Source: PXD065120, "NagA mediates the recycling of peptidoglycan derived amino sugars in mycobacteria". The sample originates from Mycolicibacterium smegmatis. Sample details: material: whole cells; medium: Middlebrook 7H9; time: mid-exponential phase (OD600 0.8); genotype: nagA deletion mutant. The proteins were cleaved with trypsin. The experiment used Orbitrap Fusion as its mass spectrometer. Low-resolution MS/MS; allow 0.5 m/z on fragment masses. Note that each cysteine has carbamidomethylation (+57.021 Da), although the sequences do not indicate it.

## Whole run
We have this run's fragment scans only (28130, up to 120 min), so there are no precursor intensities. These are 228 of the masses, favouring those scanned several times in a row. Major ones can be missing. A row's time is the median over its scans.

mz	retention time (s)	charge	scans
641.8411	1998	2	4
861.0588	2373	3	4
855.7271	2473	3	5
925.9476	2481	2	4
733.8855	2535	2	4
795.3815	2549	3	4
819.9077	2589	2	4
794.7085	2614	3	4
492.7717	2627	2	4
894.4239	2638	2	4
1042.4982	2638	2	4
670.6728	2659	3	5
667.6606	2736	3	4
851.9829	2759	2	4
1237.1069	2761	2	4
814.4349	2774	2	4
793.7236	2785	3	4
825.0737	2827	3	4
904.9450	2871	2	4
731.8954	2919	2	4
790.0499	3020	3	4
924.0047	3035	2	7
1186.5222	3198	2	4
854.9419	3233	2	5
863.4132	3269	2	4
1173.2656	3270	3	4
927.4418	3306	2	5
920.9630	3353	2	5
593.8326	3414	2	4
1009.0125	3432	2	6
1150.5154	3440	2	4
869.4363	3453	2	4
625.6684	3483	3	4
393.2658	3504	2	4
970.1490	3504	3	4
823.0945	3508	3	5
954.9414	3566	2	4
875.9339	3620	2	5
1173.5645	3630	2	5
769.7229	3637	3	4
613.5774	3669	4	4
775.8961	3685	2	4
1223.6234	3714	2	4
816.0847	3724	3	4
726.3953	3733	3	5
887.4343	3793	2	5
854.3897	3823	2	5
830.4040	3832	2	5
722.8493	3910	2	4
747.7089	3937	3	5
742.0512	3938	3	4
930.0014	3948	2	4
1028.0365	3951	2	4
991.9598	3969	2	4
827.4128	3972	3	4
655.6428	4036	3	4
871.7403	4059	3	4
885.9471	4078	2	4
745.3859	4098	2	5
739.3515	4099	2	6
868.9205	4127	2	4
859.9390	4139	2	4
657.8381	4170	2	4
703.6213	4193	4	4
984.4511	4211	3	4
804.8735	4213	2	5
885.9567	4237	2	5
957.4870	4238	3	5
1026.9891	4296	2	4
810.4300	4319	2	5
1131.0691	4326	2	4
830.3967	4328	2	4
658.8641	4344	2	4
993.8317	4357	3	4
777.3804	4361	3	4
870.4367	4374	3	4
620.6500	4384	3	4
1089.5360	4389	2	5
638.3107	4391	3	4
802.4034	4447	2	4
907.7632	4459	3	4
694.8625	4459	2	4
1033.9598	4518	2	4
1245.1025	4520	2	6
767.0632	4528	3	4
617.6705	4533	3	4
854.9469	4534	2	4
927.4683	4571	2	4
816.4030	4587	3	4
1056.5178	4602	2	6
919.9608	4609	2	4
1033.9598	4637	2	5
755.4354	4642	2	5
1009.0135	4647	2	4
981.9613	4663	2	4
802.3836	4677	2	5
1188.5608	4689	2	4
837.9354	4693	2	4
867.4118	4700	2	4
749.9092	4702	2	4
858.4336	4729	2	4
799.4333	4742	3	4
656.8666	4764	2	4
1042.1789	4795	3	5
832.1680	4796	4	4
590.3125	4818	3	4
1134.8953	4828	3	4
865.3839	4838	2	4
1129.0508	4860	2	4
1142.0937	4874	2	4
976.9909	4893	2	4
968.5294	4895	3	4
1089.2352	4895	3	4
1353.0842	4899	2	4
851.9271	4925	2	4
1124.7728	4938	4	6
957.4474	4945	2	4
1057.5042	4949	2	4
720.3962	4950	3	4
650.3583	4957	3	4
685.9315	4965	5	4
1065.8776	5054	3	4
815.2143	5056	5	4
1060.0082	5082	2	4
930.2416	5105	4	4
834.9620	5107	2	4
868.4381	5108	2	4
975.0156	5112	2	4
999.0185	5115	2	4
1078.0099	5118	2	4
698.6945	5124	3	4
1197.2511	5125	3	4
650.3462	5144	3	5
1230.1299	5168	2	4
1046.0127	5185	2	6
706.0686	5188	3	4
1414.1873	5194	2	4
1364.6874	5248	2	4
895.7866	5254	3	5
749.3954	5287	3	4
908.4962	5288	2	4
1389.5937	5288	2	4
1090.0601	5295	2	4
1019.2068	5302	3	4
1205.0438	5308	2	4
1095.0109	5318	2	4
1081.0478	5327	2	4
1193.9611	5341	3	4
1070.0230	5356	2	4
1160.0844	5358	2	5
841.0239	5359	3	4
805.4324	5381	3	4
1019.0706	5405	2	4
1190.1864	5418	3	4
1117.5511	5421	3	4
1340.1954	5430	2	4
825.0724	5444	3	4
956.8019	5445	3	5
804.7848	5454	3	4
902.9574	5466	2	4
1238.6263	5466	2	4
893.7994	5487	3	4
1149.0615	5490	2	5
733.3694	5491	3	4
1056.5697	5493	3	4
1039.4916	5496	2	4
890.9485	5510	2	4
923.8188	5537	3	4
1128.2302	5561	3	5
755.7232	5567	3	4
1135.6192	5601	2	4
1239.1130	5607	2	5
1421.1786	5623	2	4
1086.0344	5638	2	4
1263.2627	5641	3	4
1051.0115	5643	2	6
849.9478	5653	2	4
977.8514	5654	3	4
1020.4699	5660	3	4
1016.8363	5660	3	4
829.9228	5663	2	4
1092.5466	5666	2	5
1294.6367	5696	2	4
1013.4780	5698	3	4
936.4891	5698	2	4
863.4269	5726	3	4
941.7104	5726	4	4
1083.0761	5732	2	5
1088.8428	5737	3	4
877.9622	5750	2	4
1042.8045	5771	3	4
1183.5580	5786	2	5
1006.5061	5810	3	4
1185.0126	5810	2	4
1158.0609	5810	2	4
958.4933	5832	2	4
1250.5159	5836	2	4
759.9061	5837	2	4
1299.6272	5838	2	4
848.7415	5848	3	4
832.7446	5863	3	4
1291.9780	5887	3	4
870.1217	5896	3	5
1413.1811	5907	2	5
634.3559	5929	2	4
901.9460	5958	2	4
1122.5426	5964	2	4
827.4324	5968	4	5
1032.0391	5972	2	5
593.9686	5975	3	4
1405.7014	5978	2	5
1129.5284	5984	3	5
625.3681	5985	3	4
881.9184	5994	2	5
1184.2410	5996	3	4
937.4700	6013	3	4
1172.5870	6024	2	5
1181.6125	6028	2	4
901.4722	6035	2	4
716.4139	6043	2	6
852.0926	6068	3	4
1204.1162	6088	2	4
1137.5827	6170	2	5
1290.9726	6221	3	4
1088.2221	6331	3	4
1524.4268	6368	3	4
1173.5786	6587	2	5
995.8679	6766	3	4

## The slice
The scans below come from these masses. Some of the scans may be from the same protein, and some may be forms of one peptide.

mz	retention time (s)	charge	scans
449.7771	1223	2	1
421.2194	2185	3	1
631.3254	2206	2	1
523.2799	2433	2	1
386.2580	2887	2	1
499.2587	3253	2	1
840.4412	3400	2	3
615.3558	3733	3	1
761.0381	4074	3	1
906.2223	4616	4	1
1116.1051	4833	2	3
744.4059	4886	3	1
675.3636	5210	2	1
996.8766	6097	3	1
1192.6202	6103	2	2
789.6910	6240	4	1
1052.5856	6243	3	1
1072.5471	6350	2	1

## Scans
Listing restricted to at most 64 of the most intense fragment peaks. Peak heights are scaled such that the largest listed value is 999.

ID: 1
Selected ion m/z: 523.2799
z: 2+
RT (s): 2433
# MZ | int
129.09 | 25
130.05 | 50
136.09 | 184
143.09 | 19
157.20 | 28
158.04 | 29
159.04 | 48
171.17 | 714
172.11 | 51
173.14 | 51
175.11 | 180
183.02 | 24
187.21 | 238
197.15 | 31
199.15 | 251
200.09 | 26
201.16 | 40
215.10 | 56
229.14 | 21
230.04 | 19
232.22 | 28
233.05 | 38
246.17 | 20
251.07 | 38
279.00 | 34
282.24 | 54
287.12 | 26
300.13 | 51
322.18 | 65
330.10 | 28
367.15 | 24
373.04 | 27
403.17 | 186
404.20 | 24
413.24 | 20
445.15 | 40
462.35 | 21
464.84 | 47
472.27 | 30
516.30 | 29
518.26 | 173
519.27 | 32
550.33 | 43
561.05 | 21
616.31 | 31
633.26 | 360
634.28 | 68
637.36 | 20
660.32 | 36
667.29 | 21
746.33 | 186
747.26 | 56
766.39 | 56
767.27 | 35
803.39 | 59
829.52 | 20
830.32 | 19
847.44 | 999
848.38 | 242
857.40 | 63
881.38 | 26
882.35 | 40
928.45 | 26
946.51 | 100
Peak assignments:
ion	m/z
y7	847.44
a2	171.17
y5	633.26
b2	199.15
y7 iso1	848.38
y3	403.17
y6	746.33
y1	175.11
y4	518.26
y8	946.51
y5 iso1	634.28
y6 iso1	747.26
b3-H2O	282.24
b3	300.13
y4 iso1	519.27
y5-NH3	616.31
y1-NH3	158.04
y1-H2O	157.20
y8-H2O	928.45
y2-NH3	287.12
y3 iso1	404.20
b4	413.24
First choice: VVTLDDVER - 99%
From: Phenylalanine--tRNA ligase beta subunit (pheT, I7G3K9)

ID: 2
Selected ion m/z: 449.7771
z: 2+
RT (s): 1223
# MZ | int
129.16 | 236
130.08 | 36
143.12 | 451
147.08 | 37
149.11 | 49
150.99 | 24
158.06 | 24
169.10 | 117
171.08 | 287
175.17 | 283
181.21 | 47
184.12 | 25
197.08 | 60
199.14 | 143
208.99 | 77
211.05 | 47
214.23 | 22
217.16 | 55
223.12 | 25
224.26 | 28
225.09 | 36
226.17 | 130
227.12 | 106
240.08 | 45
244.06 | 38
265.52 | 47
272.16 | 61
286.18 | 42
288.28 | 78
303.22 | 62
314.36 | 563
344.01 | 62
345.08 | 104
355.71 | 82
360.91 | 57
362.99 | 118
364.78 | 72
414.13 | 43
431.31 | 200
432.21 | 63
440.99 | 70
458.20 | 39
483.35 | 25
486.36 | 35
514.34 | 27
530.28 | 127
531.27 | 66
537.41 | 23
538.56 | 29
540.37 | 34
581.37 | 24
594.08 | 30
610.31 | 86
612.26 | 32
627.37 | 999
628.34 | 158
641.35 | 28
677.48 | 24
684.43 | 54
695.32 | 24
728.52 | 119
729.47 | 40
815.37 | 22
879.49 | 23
Peak assignments:
ion	m/z
y5	627.37
y5²⁺	314.36
a2	143.12
b2	171.08
y1	175.17
y3	431.31
y5 iso1	628.34
y4	530.28
y6	728.52
b7²⁺	362.99
y5-NH3	610.31
y6-H2O²⁺	355.71
y6²⁺	364.78
y3 iso1	432.21
y2	303.22
b3	272.16
y2-NH3	286.18
y6 iso1	729.47
y1-NH3	158.06
First choice: GLTPVQKR - 99%
From: Phenylalanine--tRNA ligase beta subunit (pheT, I7G3K9)

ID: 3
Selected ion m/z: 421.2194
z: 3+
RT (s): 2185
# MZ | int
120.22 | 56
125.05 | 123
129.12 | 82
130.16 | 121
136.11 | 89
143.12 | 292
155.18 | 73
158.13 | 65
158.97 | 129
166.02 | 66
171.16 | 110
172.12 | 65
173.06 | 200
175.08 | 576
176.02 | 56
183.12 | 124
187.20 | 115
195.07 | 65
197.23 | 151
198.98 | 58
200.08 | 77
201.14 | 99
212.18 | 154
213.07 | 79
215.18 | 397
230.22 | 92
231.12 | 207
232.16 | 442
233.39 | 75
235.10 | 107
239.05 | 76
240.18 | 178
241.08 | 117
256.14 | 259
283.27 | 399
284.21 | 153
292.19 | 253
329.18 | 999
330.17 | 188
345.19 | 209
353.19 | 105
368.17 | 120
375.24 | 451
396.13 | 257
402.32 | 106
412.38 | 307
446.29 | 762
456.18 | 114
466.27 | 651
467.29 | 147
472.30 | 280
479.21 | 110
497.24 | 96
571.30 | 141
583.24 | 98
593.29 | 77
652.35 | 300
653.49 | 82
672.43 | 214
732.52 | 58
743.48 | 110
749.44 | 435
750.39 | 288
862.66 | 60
Peak assignments:
ion	m/z
y3	329.18
y4	466.27
y1	175.08
y6²⁺	375.24
y2	232.16
y6	749.44
y2-NH3	215.18
y5	652.35
b2	143.12
Imm-W	158.97
b2-H2O	125.05
y5 iso1	653.49
b6-NH3	593.29
y1-NH3	158.13
y7	862.66
First choice: AAQELPWHPGR - 99%
From: Phenylalanine--tRNA ligase beta subunit (pheT, I7G3K9)

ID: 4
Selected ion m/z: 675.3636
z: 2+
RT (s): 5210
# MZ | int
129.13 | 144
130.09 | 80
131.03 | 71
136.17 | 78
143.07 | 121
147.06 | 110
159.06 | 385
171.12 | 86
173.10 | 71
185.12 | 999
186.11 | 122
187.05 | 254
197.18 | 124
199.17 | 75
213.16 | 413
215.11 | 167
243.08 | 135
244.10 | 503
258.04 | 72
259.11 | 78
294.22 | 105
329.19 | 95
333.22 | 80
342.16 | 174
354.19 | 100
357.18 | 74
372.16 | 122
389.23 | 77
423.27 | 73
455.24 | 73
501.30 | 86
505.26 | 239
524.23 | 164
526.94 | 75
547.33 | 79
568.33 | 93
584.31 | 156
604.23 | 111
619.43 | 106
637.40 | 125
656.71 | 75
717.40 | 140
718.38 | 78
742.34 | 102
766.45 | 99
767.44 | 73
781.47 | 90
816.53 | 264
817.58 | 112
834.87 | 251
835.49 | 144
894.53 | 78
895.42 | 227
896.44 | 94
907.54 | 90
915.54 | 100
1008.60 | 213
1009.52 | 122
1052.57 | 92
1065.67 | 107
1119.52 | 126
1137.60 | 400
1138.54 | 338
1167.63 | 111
Peak assignments:
ion	m/z
a2	185.12
b2	213.16
y9	1137.60
y9 iso1	1138.54
y7	895.42
y8	1008.60
b3	342.16
y4	524.23
b5	584.31
y1-H2O	129.13
y9-H2O	1119.52
y5	637.40
y8 iso1	1009.52
y1	147.06
y2	294.22
y6	766.45
y7 iso1	896.44
b4	455.24
y3	423.27
First choice: VIEIEELTEFK - 99%
From: Phenylalanine--tRNA ligase beta subunit (pheT, I7G3K9)

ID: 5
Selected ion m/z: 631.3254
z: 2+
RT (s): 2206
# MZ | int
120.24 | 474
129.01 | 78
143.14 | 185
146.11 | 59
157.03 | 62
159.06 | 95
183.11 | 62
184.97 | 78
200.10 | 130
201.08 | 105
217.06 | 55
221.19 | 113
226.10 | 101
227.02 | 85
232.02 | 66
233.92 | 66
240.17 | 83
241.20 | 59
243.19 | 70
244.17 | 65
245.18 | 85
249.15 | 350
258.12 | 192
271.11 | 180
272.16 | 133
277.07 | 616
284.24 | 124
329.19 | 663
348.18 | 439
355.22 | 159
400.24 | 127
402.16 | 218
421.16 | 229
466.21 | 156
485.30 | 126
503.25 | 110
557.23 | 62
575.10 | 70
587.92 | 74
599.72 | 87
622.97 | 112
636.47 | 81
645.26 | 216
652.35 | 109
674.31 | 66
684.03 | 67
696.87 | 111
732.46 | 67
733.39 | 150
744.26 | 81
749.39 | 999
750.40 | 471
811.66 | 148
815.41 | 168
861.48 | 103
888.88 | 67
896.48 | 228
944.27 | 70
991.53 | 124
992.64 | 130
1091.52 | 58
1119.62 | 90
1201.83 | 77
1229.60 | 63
Same neutral mass as scan 3, in a different charge state and at about the same time. Recurring here: scan 3's b2, y2, y3, y4, y5 and y6.
Peak assignments:
ion	m/z
y6	749.39
y3	329.19
y6 iso1	750.40
b2	143.14
b3	271.11
y4	466.21
b4	400.24
a5	485.30
y8	991.53
y5	652.35
Imm-W	159.06
y9	1119.62
a3	243.19
y6-NH3	732.46
y2	232.02
y1-H2O	157.03
First choice: AAQELPWHPGR - 99%
From: Phenylalanine--tRNA ligase beta subunit (pheT, I7G3K9)

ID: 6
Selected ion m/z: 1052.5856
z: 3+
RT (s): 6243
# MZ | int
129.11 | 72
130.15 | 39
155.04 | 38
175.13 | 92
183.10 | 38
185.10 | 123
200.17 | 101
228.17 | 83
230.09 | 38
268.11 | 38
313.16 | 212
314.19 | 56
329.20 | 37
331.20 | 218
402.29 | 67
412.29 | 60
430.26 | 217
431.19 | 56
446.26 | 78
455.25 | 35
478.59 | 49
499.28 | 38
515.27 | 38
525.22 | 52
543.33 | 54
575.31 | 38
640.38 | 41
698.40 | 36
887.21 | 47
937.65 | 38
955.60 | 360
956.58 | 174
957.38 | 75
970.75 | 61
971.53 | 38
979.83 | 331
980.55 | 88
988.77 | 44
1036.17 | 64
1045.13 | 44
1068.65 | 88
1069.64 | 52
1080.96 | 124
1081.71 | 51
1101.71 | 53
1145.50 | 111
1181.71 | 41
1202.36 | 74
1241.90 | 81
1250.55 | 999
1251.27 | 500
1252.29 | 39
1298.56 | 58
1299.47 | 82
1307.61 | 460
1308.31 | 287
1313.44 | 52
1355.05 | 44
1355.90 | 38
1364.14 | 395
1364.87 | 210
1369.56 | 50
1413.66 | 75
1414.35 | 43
Peak assignments:
ion	m/z
y23²⁺	1250.55
y24²⁺	1307.61
y25²⁺	1364.14
y9	955.60
y18²⁺	979.83
b3	331.20
b4	430.26
b3-H2O	313.16
y9 iso1	956.58
y20²⁺	1080.96
b2-H2O	185.10
y21²⁺	1145.50
y1	175.13
y10	1068.65
y4	446.26
a4	402.29
b4-H2O	412.29
b4 iso1	431.19
b5	543.33
b5-H2O	525.22
y10 iso1	1069.64
b16²⁺	887.21
b6-NH3	640.38
y11	1181.71
y5	575.31
First choice: TTQVLNPLESDRPHLATTLLPGLLEALSR - 99%
From: Phenylalanine--tRNA ligase beta subunit (pheT, I7G3K9)

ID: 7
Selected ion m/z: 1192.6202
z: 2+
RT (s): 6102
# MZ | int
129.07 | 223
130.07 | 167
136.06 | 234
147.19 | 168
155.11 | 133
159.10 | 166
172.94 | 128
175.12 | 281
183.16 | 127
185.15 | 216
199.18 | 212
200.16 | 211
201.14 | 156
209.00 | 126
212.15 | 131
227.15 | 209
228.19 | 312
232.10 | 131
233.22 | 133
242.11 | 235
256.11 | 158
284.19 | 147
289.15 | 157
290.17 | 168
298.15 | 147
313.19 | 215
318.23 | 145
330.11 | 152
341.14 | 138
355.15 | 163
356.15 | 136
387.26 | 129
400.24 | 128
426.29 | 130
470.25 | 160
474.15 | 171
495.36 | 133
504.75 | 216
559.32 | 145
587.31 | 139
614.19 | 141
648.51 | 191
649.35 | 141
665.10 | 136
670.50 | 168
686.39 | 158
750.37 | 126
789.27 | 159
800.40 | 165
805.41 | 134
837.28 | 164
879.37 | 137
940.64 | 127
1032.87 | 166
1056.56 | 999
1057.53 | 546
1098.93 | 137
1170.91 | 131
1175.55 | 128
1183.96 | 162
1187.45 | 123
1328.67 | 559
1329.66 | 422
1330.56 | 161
Peak assignments:
ion	m/z
b10	1056.56
y11	1328.67
b10 iso1	1057.53
y11 iso1	1329.66
y1	175.12
b13²⁺	648.51
b4	474.15
a3	290.17
b6	670.50
Imm-W	159.10
a8	800.40
b3	318.23
y11²⁺	665.10
First choice: FGLRPVTGIDPAAVSPWWMQR - 90%
From: Phenylalanine--tRNA ligase beta subunit (pheT, I7G3K9)

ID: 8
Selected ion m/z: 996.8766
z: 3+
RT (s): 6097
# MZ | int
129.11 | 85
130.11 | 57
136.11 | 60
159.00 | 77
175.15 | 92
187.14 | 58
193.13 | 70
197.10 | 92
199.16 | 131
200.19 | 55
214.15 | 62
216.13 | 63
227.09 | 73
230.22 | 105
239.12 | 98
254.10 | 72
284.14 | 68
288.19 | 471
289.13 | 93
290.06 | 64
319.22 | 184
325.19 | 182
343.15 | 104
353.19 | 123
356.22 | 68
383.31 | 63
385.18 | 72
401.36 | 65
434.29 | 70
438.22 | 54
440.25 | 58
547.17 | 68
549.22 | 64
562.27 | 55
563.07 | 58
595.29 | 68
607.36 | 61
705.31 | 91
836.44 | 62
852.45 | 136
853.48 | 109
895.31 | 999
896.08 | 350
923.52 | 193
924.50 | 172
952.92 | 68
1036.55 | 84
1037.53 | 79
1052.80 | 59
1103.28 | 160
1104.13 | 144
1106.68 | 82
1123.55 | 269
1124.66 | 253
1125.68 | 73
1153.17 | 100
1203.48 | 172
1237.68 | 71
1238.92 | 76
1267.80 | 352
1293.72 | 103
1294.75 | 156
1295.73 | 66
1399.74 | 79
Peak assignments:
ion	m/z
y16²⁺	895.31
y2	288.19
y9	1123.55
b3-H2O	325.19
y22²⁺	1203.48
y20²⁺	1103.28
b3	343.15
b25²⁺	1293.72
y1	175.15
b2-H2O	197.10
y9-NH3	1106.68
Imm-W	159.00
y23²⁺	1238.92
y3-H2O	385.18
y19²⁺	1052.80
a2	187.14
y9²⁺	562.27
b4-H2O	438.22
First choice: LTQIGATVTEADPGVLTVVPPSWRPDLR - 90%
From: Phenylalanine--tRNA ligase beta subunit (pheT, I7G3K9)

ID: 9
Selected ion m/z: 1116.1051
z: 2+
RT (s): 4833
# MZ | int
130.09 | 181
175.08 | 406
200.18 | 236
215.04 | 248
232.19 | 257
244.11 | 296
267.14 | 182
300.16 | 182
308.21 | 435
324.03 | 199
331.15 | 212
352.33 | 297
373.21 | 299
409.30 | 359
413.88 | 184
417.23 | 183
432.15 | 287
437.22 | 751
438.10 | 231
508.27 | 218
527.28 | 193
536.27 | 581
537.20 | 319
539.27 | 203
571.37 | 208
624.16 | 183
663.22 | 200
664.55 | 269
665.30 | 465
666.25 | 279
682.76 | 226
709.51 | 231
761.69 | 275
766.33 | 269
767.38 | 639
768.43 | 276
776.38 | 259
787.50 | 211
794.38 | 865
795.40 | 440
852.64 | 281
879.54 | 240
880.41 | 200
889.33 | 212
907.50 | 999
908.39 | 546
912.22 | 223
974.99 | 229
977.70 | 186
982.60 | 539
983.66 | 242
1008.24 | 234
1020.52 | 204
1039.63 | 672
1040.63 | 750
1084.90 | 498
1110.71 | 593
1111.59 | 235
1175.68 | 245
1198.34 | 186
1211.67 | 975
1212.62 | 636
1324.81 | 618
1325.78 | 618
Peak assignments:
ion	m/z
b8	907.50
y13	1211.67
b7	794.38
b4	437.22
y11	1039.63
y13 iso1	1212.62
y14	1324.81
y14 iso1	1325.78
y12	1110.71
b5	536.27
b8 iso1	908.39
y10	982.60
b6	665.30
b7 iso1	795.40
b3	308.21
y1	175.08
y4	432.15
a7	766.33
b7-H2O	776.38
y2	232.19
y2-NH3	215.04
y10 iso1	983.66
a8	879.54
y12 iso1	1111.59
b4 iso1	438.10
a5	508.27
y3	331.15
b9	1020.52
y5-H2O	527.28
First choice: IGHEVEEIITAGPVSGPLTVGR - 99%
From: Phenylalanine--tRNA ligase beta subunit (pheT, I7G3K9)

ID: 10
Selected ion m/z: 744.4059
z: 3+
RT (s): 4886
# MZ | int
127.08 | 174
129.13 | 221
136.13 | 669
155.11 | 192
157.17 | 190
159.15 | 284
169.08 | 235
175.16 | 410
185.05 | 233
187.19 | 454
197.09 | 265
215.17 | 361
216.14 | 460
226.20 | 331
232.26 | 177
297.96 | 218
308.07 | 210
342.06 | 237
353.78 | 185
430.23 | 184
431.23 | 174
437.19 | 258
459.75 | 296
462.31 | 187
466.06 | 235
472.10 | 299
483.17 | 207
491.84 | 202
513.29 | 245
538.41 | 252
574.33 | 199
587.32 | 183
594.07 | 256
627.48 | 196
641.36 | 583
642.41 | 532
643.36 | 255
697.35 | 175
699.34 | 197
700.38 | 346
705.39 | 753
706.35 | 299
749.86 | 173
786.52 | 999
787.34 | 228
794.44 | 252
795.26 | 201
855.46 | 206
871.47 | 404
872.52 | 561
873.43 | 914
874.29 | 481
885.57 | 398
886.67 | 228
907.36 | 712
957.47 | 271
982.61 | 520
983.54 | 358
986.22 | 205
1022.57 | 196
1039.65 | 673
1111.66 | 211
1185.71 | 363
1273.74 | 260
The same neutral mass as scan 9, in a different charge state. Shared peaks include scan 9's b3, b4, b7, b8, y1, y2, y10 and y11.
Peak assignments:
ion	m/z
y8	786.52
b8	907.36
y11	1039.65
y6	642.41
y10	982.61
y1	175.16
y9	885.57
y2-NH3	215.17
y10 iso1	983.54
b4	437.19
y6 iso1	643.36
b7	794.44
y8 iso1	787.34
y9 iso1	886.67
b3	308.07
y10²⁺	491.84
y7	699.34
y1-H2O	157.17
y2	232.26
First choice: IGHEVEEIITAGPVSGPLTVGR - 99%
From: Phenylalanine--tRNA ligase beta subunit (pheT, I7G3K9)

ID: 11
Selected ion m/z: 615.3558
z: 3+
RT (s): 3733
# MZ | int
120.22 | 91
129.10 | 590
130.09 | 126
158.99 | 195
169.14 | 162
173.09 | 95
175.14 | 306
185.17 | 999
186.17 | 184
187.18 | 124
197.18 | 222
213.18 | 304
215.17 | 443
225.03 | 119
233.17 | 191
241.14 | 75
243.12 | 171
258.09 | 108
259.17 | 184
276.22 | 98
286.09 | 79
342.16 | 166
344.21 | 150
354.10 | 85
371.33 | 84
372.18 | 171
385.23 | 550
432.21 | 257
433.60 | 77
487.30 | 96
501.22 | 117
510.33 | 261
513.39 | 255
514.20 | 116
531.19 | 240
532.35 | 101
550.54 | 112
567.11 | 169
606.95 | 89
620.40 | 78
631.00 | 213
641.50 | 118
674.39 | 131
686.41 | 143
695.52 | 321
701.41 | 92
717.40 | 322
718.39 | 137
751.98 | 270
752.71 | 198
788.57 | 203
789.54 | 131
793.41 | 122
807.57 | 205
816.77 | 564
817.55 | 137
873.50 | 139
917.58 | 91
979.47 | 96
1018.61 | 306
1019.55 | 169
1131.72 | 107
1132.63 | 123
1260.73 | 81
Against scan 4, this peptide measures about 494.33 Da heavier. Shared peaks include that scan's b2 and b3. Shifted by that mass: that scan's y1 to 641.50 (y5 here), y2 to 788.57 (y6 here), y3 to 917.58 (y7 here), y4 to 1018.61 (y8 here), y5 to 1131.72 (y9 here).
Peak assignments:
ion	m/z
a2	185.17
y13²⁺	816.77
y3	385.23
y11²⁺	695.52
y1	175.14
y8	1018.61
b2	213.18
y12²⁺	751.98
y4	513.39
y10²⁺	631.00
y13-H2O²⁺	807.57
y6	788.57
y8 iso1	1019.55
b3	342.16
y11-H2O²⁺	686.41
y6 iso1	789.54
y5	641.50
y4 iso1	514.20
y9	1131.72
Imm-F	120.22
y7	917.58
y10	1260.73
First choice: VIEIEELTEFKKPIR - 99%
From: Phenylalanine--tRNA ligase beta subunit (pheT, I7G3K9)

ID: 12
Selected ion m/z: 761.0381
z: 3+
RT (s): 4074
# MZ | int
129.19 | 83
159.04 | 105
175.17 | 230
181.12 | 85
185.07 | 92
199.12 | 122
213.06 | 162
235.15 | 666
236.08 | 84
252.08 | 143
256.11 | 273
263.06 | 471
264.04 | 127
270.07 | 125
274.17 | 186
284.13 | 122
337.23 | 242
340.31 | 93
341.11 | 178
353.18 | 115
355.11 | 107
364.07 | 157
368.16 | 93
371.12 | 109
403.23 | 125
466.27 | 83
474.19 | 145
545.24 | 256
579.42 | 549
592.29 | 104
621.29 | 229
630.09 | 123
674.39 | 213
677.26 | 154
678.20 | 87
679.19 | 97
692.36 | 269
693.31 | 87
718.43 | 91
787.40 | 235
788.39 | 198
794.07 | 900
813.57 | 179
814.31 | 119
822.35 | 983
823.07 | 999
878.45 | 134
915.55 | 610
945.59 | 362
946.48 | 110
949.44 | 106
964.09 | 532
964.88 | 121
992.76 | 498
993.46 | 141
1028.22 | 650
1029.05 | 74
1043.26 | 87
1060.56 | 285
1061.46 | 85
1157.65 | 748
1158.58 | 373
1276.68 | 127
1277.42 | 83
Peak assignments:
ion	m/z
y16²⁺	822.35
y15²⁺	794.07
y20²⁺	1028.22
y17²⁺	915.55
y18²⁺	964.09
y19²⁺	992.76
y10-H2O	1060.56
y2-H2O	256.11
y6	692.36
b4-H2O	337.23
y1	175.17
y5	621.29
y6-H2O	674.39
y2	274.17
y16-H2O²⁺	813.57
b7-H2O	677.26
y4	474.19
y8	878.45
y12	1276.68
a3	270.07
a2	199.12
b4	355.11
y9	949.44
Imm-W	159.04
y6 iso1	693.31
b7-H2O iso1	678.20
y10-H2O iso1	1061.46
First choice: EPAGPWGPGRPTEAADAFEAVR - 99%
From: Phenylalanine--tRNA ligase beta subunit (pheT, I7G3K9)

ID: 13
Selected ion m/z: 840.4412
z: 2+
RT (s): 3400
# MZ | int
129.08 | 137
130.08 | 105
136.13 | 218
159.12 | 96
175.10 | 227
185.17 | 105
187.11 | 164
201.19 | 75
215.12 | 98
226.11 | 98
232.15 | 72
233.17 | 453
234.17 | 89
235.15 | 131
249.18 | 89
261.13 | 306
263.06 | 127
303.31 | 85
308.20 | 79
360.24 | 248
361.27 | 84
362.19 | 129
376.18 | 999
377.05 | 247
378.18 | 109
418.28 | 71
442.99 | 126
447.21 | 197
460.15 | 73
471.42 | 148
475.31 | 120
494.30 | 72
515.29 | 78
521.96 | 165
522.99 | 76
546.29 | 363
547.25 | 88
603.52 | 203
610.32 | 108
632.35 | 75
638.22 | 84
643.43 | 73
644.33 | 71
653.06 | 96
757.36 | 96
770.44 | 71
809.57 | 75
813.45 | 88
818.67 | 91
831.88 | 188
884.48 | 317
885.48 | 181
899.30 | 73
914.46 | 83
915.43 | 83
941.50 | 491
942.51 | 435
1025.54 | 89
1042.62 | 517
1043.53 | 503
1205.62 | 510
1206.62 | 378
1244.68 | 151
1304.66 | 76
Peak assignments:
ion	m/z
b3	376.18
y10	1042.62
y11	1205.62
y9	941.50
a2	233.17
y11 iso1	1206.62
y5	546.29
y8	884.48
b2	261.13
y3	360.24
b3 iso1	377.05
Imm-Y	136.13
y11²⁺	603.52
a4	447.21
y8 iso1	885.48
y10²⁺	521.96
y9²⁺	471.42
y1-H2O	129.08
y8²⁺	442.99
b4	475.31
a5	610.32
y12²⁺	653.06
y10-NH3	1025.54
y5 iso1	547.25
y2	303.31
y3 iso1	361.27
b5	638.22
y12	1304.66
y7-NH3	770.44
First choice: LFDVYTGPQIGEGRK - 99%
From: Phenylalanine--tRNA ligase beta subunit (pheT, I7G3K9)

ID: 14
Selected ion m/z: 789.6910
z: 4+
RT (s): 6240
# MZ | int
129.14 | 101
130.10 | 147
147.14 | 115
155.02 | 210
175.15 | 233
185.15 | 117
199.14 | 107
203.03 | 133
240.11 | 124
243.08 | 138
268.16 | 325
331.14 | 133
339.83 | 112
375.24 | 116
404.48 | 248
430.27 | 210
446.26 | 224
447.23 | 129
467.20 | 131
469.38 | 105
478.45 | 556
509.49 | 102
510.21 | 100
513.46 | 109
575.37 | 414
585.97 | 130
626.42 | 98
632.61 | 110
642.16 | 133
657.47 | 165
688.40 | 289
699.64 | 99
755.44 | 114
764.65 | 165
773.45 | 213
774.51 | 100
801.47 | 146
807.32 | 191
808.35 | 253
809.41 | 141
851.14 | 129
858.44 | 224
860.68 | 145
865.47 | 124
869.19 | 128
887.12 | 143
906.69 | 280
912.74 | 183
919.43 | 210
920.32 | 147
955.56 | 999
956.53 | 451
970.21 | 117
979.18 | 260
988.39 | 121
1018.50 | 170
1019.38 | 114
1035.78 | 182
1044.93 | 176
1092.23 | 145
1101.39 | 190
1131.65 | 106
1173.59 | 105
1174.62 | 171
The same neutral mass as scan 6, at another charge and at about the same time. Shared peaks include scan 6's b3, b4, b16²⁺, y1, y4, y5 and y9.
Peak assignments:
ion	m/z
y9	955.56
y9²⁺	478.45
y9 iso1	956.53
y5	575.37
y6	688.40
y1	175.15
y8	858.44
y4	446.26
b4	430.27
b20²⁺	1101.39
b6	657.47
y7	801.47
b20-H2O²⁺	1092.23
b16²⁺	887.12
b3	331.14
b2	203.03
b2-H2O	185.15
y3	375.24
First choice: TTQVLNPLESDRPHLATTLLPGLLEALSR - 99%
From: Phenylalanine--tRNA ligase beta subunit (pheT, I7G3K9)

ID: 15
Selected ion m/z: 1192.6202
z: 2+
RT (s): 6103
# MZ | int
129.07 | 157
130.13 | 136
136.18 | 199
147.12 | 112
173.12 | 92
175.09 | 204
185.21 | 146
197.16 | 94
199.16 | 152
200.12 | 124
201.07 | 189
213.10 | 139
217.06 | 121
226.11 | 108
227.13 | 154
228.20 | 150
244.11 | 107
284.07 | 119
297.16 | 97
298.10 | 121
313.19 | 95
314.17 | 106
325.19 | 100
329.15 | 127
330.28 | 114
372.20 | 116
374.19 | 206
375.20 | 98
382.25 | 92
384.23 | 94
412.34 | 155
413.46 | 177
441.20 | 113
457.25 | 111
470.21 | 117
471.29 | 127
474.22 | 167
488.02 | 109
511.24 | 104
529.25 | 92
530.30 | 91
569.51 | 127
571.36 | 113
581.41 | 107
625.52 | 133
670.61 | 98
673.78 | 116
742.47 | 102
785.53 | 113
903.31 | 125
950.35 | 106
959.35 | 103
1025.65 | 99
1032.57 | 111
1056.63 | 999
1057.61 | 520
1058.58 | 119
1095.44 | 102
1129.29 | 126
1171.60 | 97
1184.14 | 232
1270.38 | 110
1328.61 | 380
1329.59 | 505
Same precursor as scan 7 and at about the same time. Recurring here: scan 7's b4, b10, y1 and y11.
Peak assignments:
ion	m/z
b10	1056.63
b10 iso1	1057.61
y11	1328.61
y1	175.09
b4	474.22
y6	903.31
b5	571.36
b4-NH3	457.25
First choice: FGLRPVTGIDPAAVSPWWMQR - 90%
From: Phenylalanine--tRNA ligase beta subunit (pheT, I7G3K9)

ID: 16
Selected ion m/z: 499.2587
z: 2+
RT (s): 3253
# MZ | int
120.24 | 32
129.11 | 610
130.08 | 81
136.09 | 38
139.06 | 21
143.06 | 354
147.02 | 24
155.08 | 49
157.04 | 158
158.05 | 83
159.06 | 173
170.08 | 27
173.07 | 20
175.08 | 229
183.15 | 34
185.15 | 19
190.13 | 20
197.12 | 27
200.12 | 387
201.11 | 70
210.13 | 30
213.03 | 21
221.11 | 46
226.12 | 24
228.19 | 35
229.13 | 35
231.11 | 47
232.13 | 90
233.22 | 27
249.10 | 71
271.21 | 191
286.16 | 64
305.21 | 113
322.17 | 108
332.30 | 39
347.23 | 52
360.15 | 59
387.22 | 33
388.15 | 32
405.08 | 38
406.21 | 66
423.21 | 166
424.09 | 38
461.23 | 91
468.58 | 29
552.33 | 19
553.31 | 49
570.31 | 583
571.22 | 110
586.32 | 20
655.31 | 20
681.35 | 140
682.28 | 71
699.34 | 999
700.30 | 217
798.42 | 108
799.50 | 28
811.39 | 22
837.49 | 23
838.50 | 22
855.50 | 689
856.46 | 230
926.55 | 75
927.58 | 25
Peak assignments:
ion	m/z
y5	699.34
y7	855.50
y4	570.31
b3	200.12
b2	143.06
y7 iso1	856.46
y1	175.08
y5 iso1	700.30
a4	271.21
y3	423.21
y1-H2O	157.04
y5-H2O	681.35
y2-NH3	305.21
y4 iso1	571.22
y6	798.42
y2	322.17
y8	926.55
y3-NH3	406.21
y4-NH3	553.31
y3 iso1	424.09
y6 iso1	799.50
y8 iso1	927.58
y7-H2O	837.49
y4-H2O	552.33
First choice: AAGVEFTFR - 99%
From: Phenylalanine--tRNA ligase beta subunit (pheT, I7G3K9)

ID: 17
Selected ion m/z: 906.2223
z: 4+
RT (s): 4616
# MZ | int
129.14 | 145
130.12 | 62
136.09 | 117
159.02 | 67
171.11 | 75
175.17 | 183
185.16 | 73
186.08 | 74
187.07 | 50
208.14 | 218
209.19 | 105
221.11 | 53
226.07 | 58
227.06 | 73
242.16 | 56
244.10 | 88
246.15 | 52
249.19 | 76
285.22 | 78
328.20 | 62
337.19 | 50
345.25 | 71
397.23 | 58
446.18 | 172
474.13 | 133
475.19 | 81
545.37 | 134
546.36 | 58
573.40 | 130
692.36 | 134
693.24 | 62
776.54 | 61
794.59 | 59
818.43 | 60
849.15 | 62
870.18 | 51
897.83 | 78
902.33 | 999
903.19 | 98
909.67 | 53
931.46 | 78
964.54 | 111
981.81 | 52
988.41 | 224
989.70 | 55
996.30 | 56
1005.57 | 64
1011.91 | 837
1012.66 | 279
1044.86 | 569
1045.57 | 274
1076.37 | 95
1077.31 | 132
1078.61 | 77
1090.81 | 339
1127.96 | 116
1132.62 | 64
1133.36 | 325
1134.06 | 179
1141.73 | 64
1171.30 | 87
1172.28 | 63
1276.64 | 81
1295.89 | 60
Against scan 12, this peptide measures about 1340.77 Da heavier. The peaks in common include that scan's y1, y6 and y12.
Peak assignments:
ion	m/z
y30³⁺	1011.91
y31³⁺	1044.86
y33³⁺	1133.36
b2-H2O	208.14
y1	175.17
y6	692.36
y4 or b4-NH3	474.13
b5-NH3	573.40
y21²⁺	1076.37
y12	1276.64
y10	1078.61
y3	345.25
Imm-W	159.02
y6 iso1	693.24
y3-NH3	328.20
b2	226.07
b4²⁺	246.15
b3-NH3	337.19
First choice: QPQHVAAVLAGLREPAGPWGPGRPTEAADAFEAVR - 90%
From: Phenylalanine--tRNA ligase beta subunit (pheT, I7G3K9)

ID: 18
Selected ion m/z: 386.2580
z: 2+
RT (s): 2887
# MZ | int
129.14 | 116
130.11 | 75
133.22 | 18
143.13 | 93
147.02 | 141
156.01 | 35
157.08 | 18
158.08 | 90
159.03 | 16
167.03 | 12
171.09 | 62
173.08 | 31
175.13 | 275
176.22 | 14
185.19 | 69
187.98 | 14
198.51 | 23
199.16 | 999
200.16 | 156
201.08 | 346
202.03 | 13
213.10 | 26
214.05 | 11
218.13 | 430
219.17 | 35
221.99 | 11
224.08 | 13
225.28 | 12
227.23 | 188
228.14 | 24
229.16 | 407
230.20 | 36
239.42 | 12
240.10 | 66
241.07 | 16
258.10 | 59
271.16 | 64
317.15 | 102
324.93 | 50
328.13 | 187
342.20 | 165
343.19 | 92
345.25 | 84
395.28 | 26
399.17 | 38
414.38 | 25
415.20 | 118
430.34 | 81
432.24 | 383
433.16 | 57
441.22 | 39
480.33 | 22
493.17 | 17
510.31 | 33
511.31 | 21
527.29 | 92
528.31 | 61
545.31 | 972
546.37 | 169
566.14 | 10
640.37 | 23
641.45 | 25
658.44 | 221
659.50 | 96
Peak assignments:
ion	m/z
a2	199.16
y5	545.31
y4	432.24
y1	175.13
y6	658.44
b2	227.23
y3-NH3	328.13
y5 iso1	546.37
y4-NH3	415.20
y6 iso1	659.50
y5-H2O	527.29
y1-NH3	158.08
y3	345.25
y2-NH3	271.16
y4 iso1	433.16
y6-NH3	641.45
y6-H2O	640.37
First choice: LLLSGIR - 99%
From: Phenylalanine--tRNA ligase beta subunit (pheT, I7G3K9)

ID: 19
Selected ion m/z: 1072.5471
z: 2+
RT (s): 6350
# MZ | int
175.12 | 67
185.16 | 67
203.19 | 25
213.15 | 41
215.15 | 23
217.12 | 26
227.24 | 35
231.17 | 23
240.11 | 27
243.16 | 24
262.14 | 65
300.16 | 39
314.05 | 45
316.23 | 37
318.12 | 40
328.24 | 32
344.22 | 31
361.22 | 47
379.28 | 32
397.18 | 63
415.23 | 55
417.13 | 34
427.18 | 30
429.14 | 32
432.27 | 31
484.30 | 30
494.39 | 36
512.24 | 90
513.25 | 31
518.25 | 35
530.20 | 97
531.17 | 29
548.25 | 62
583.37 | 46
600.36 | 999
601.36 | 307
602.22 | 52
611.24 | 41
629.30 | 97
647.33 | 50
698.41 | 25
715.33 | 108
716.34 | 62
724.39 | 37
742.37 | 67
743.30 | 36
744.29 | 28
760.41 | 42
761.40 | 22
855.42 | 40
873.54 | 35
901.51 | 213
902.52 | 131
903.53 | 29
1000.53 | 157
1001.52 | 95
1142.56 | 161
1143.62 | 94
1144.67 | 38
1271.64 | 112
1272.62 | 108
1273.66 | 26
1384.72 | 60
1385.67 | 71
Peak assignments:
ion	m/z
y6	600.36
y6 iso1	601.36
y8	901.51
y11	1142.56
y9	1000.53
y8 iso1	902.52
y12	1271.64
y12 iso1	1272.62
y7	715.33
b5-H2O	530.20
b6-H2O	629.30
y9 iso1	1001.52
y11 iso1	1143.62
b7-H2O	742.37
y1	175.12
y2	262.14
b5	548.25
y7 iso1	716.34
y13	1384.72
b6	647.33
y3	361.22
y6-NH3	583.37
b3-H2O	314.05
b7	760.41
b2-H2O	213.15
b8-H2O	855.42
b8	873.54
y4	432.27
y3-NH3	344.22
a2	203.19
y7-NH3	698.41
b2	231.17
b7 iso1	761.40
First choice: ETTTDVLLEAAVWDPAAVSR - 99%
From: Phenylalanine--tRNA ligase beta subunit (pheT, I7G3K9)

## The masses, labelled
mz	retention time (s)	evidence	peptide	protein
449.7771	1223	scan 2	GLTPVQKR	pheT
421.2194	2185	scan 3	AAQELPWHPGR	pheT
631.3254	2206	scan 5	AAQELPWHPGR	pheT
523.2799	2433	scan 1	VVTLDDVER	pheT
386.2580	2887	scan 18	LLLSGIR	pheT
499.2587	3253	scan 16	AAGVEFTFR	pheT
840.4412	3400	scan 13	LFDVYTGPQIGEGRK	pheT
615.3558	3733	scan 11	VIEIEELTEFKKPIR	pheT
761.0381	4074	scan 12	EPAGPWGPGRPTEAADAFEAVR	pheT
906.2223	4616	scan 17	QPQHVAAVLAGLREPAGPWGPGRPTEAADAFEAVR	pheT
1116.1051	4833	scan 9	IGHEVEEIITAGPVSGPLTVGR	pheT
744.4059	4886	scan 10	IGHEVEEIITAGPVSGPLTVGR	pheT
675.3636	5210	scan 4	VIEIEELTEFK	pheT
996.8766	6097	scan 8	LTQIGATVTEADPGVLTVVPPSWRPDLR	pheT
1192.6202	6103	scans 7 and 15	FGLRPVTGIDPAAVSPWWMQR	pheT
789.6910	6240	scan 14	TTQVLNPLESDRPHLATTLLPGLLEALSR	pheT
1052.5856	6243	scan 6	TTQVLNPLESDRPHLATTLLPGLLEALSR	pheT
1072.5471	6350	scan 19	ETTTDVLLEAAVWDPAAVSR	pheT

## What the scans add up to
- Scans 1, 2, 3, 4, 5, 6, 7, 8, 9, 10, 11, 12, 13, 14, 15, 16, 17, 18 and 19: 15 peptides of Phenylalanine--tRNA ligase beta subunit (pheT, I7G3K9). These scans cover residues 33-69, 227-247, 249-255, 298-306, 337-356, 443-470, 500-507, 548-576, 627-661, 666-685 and 777-791 of its 832 residues.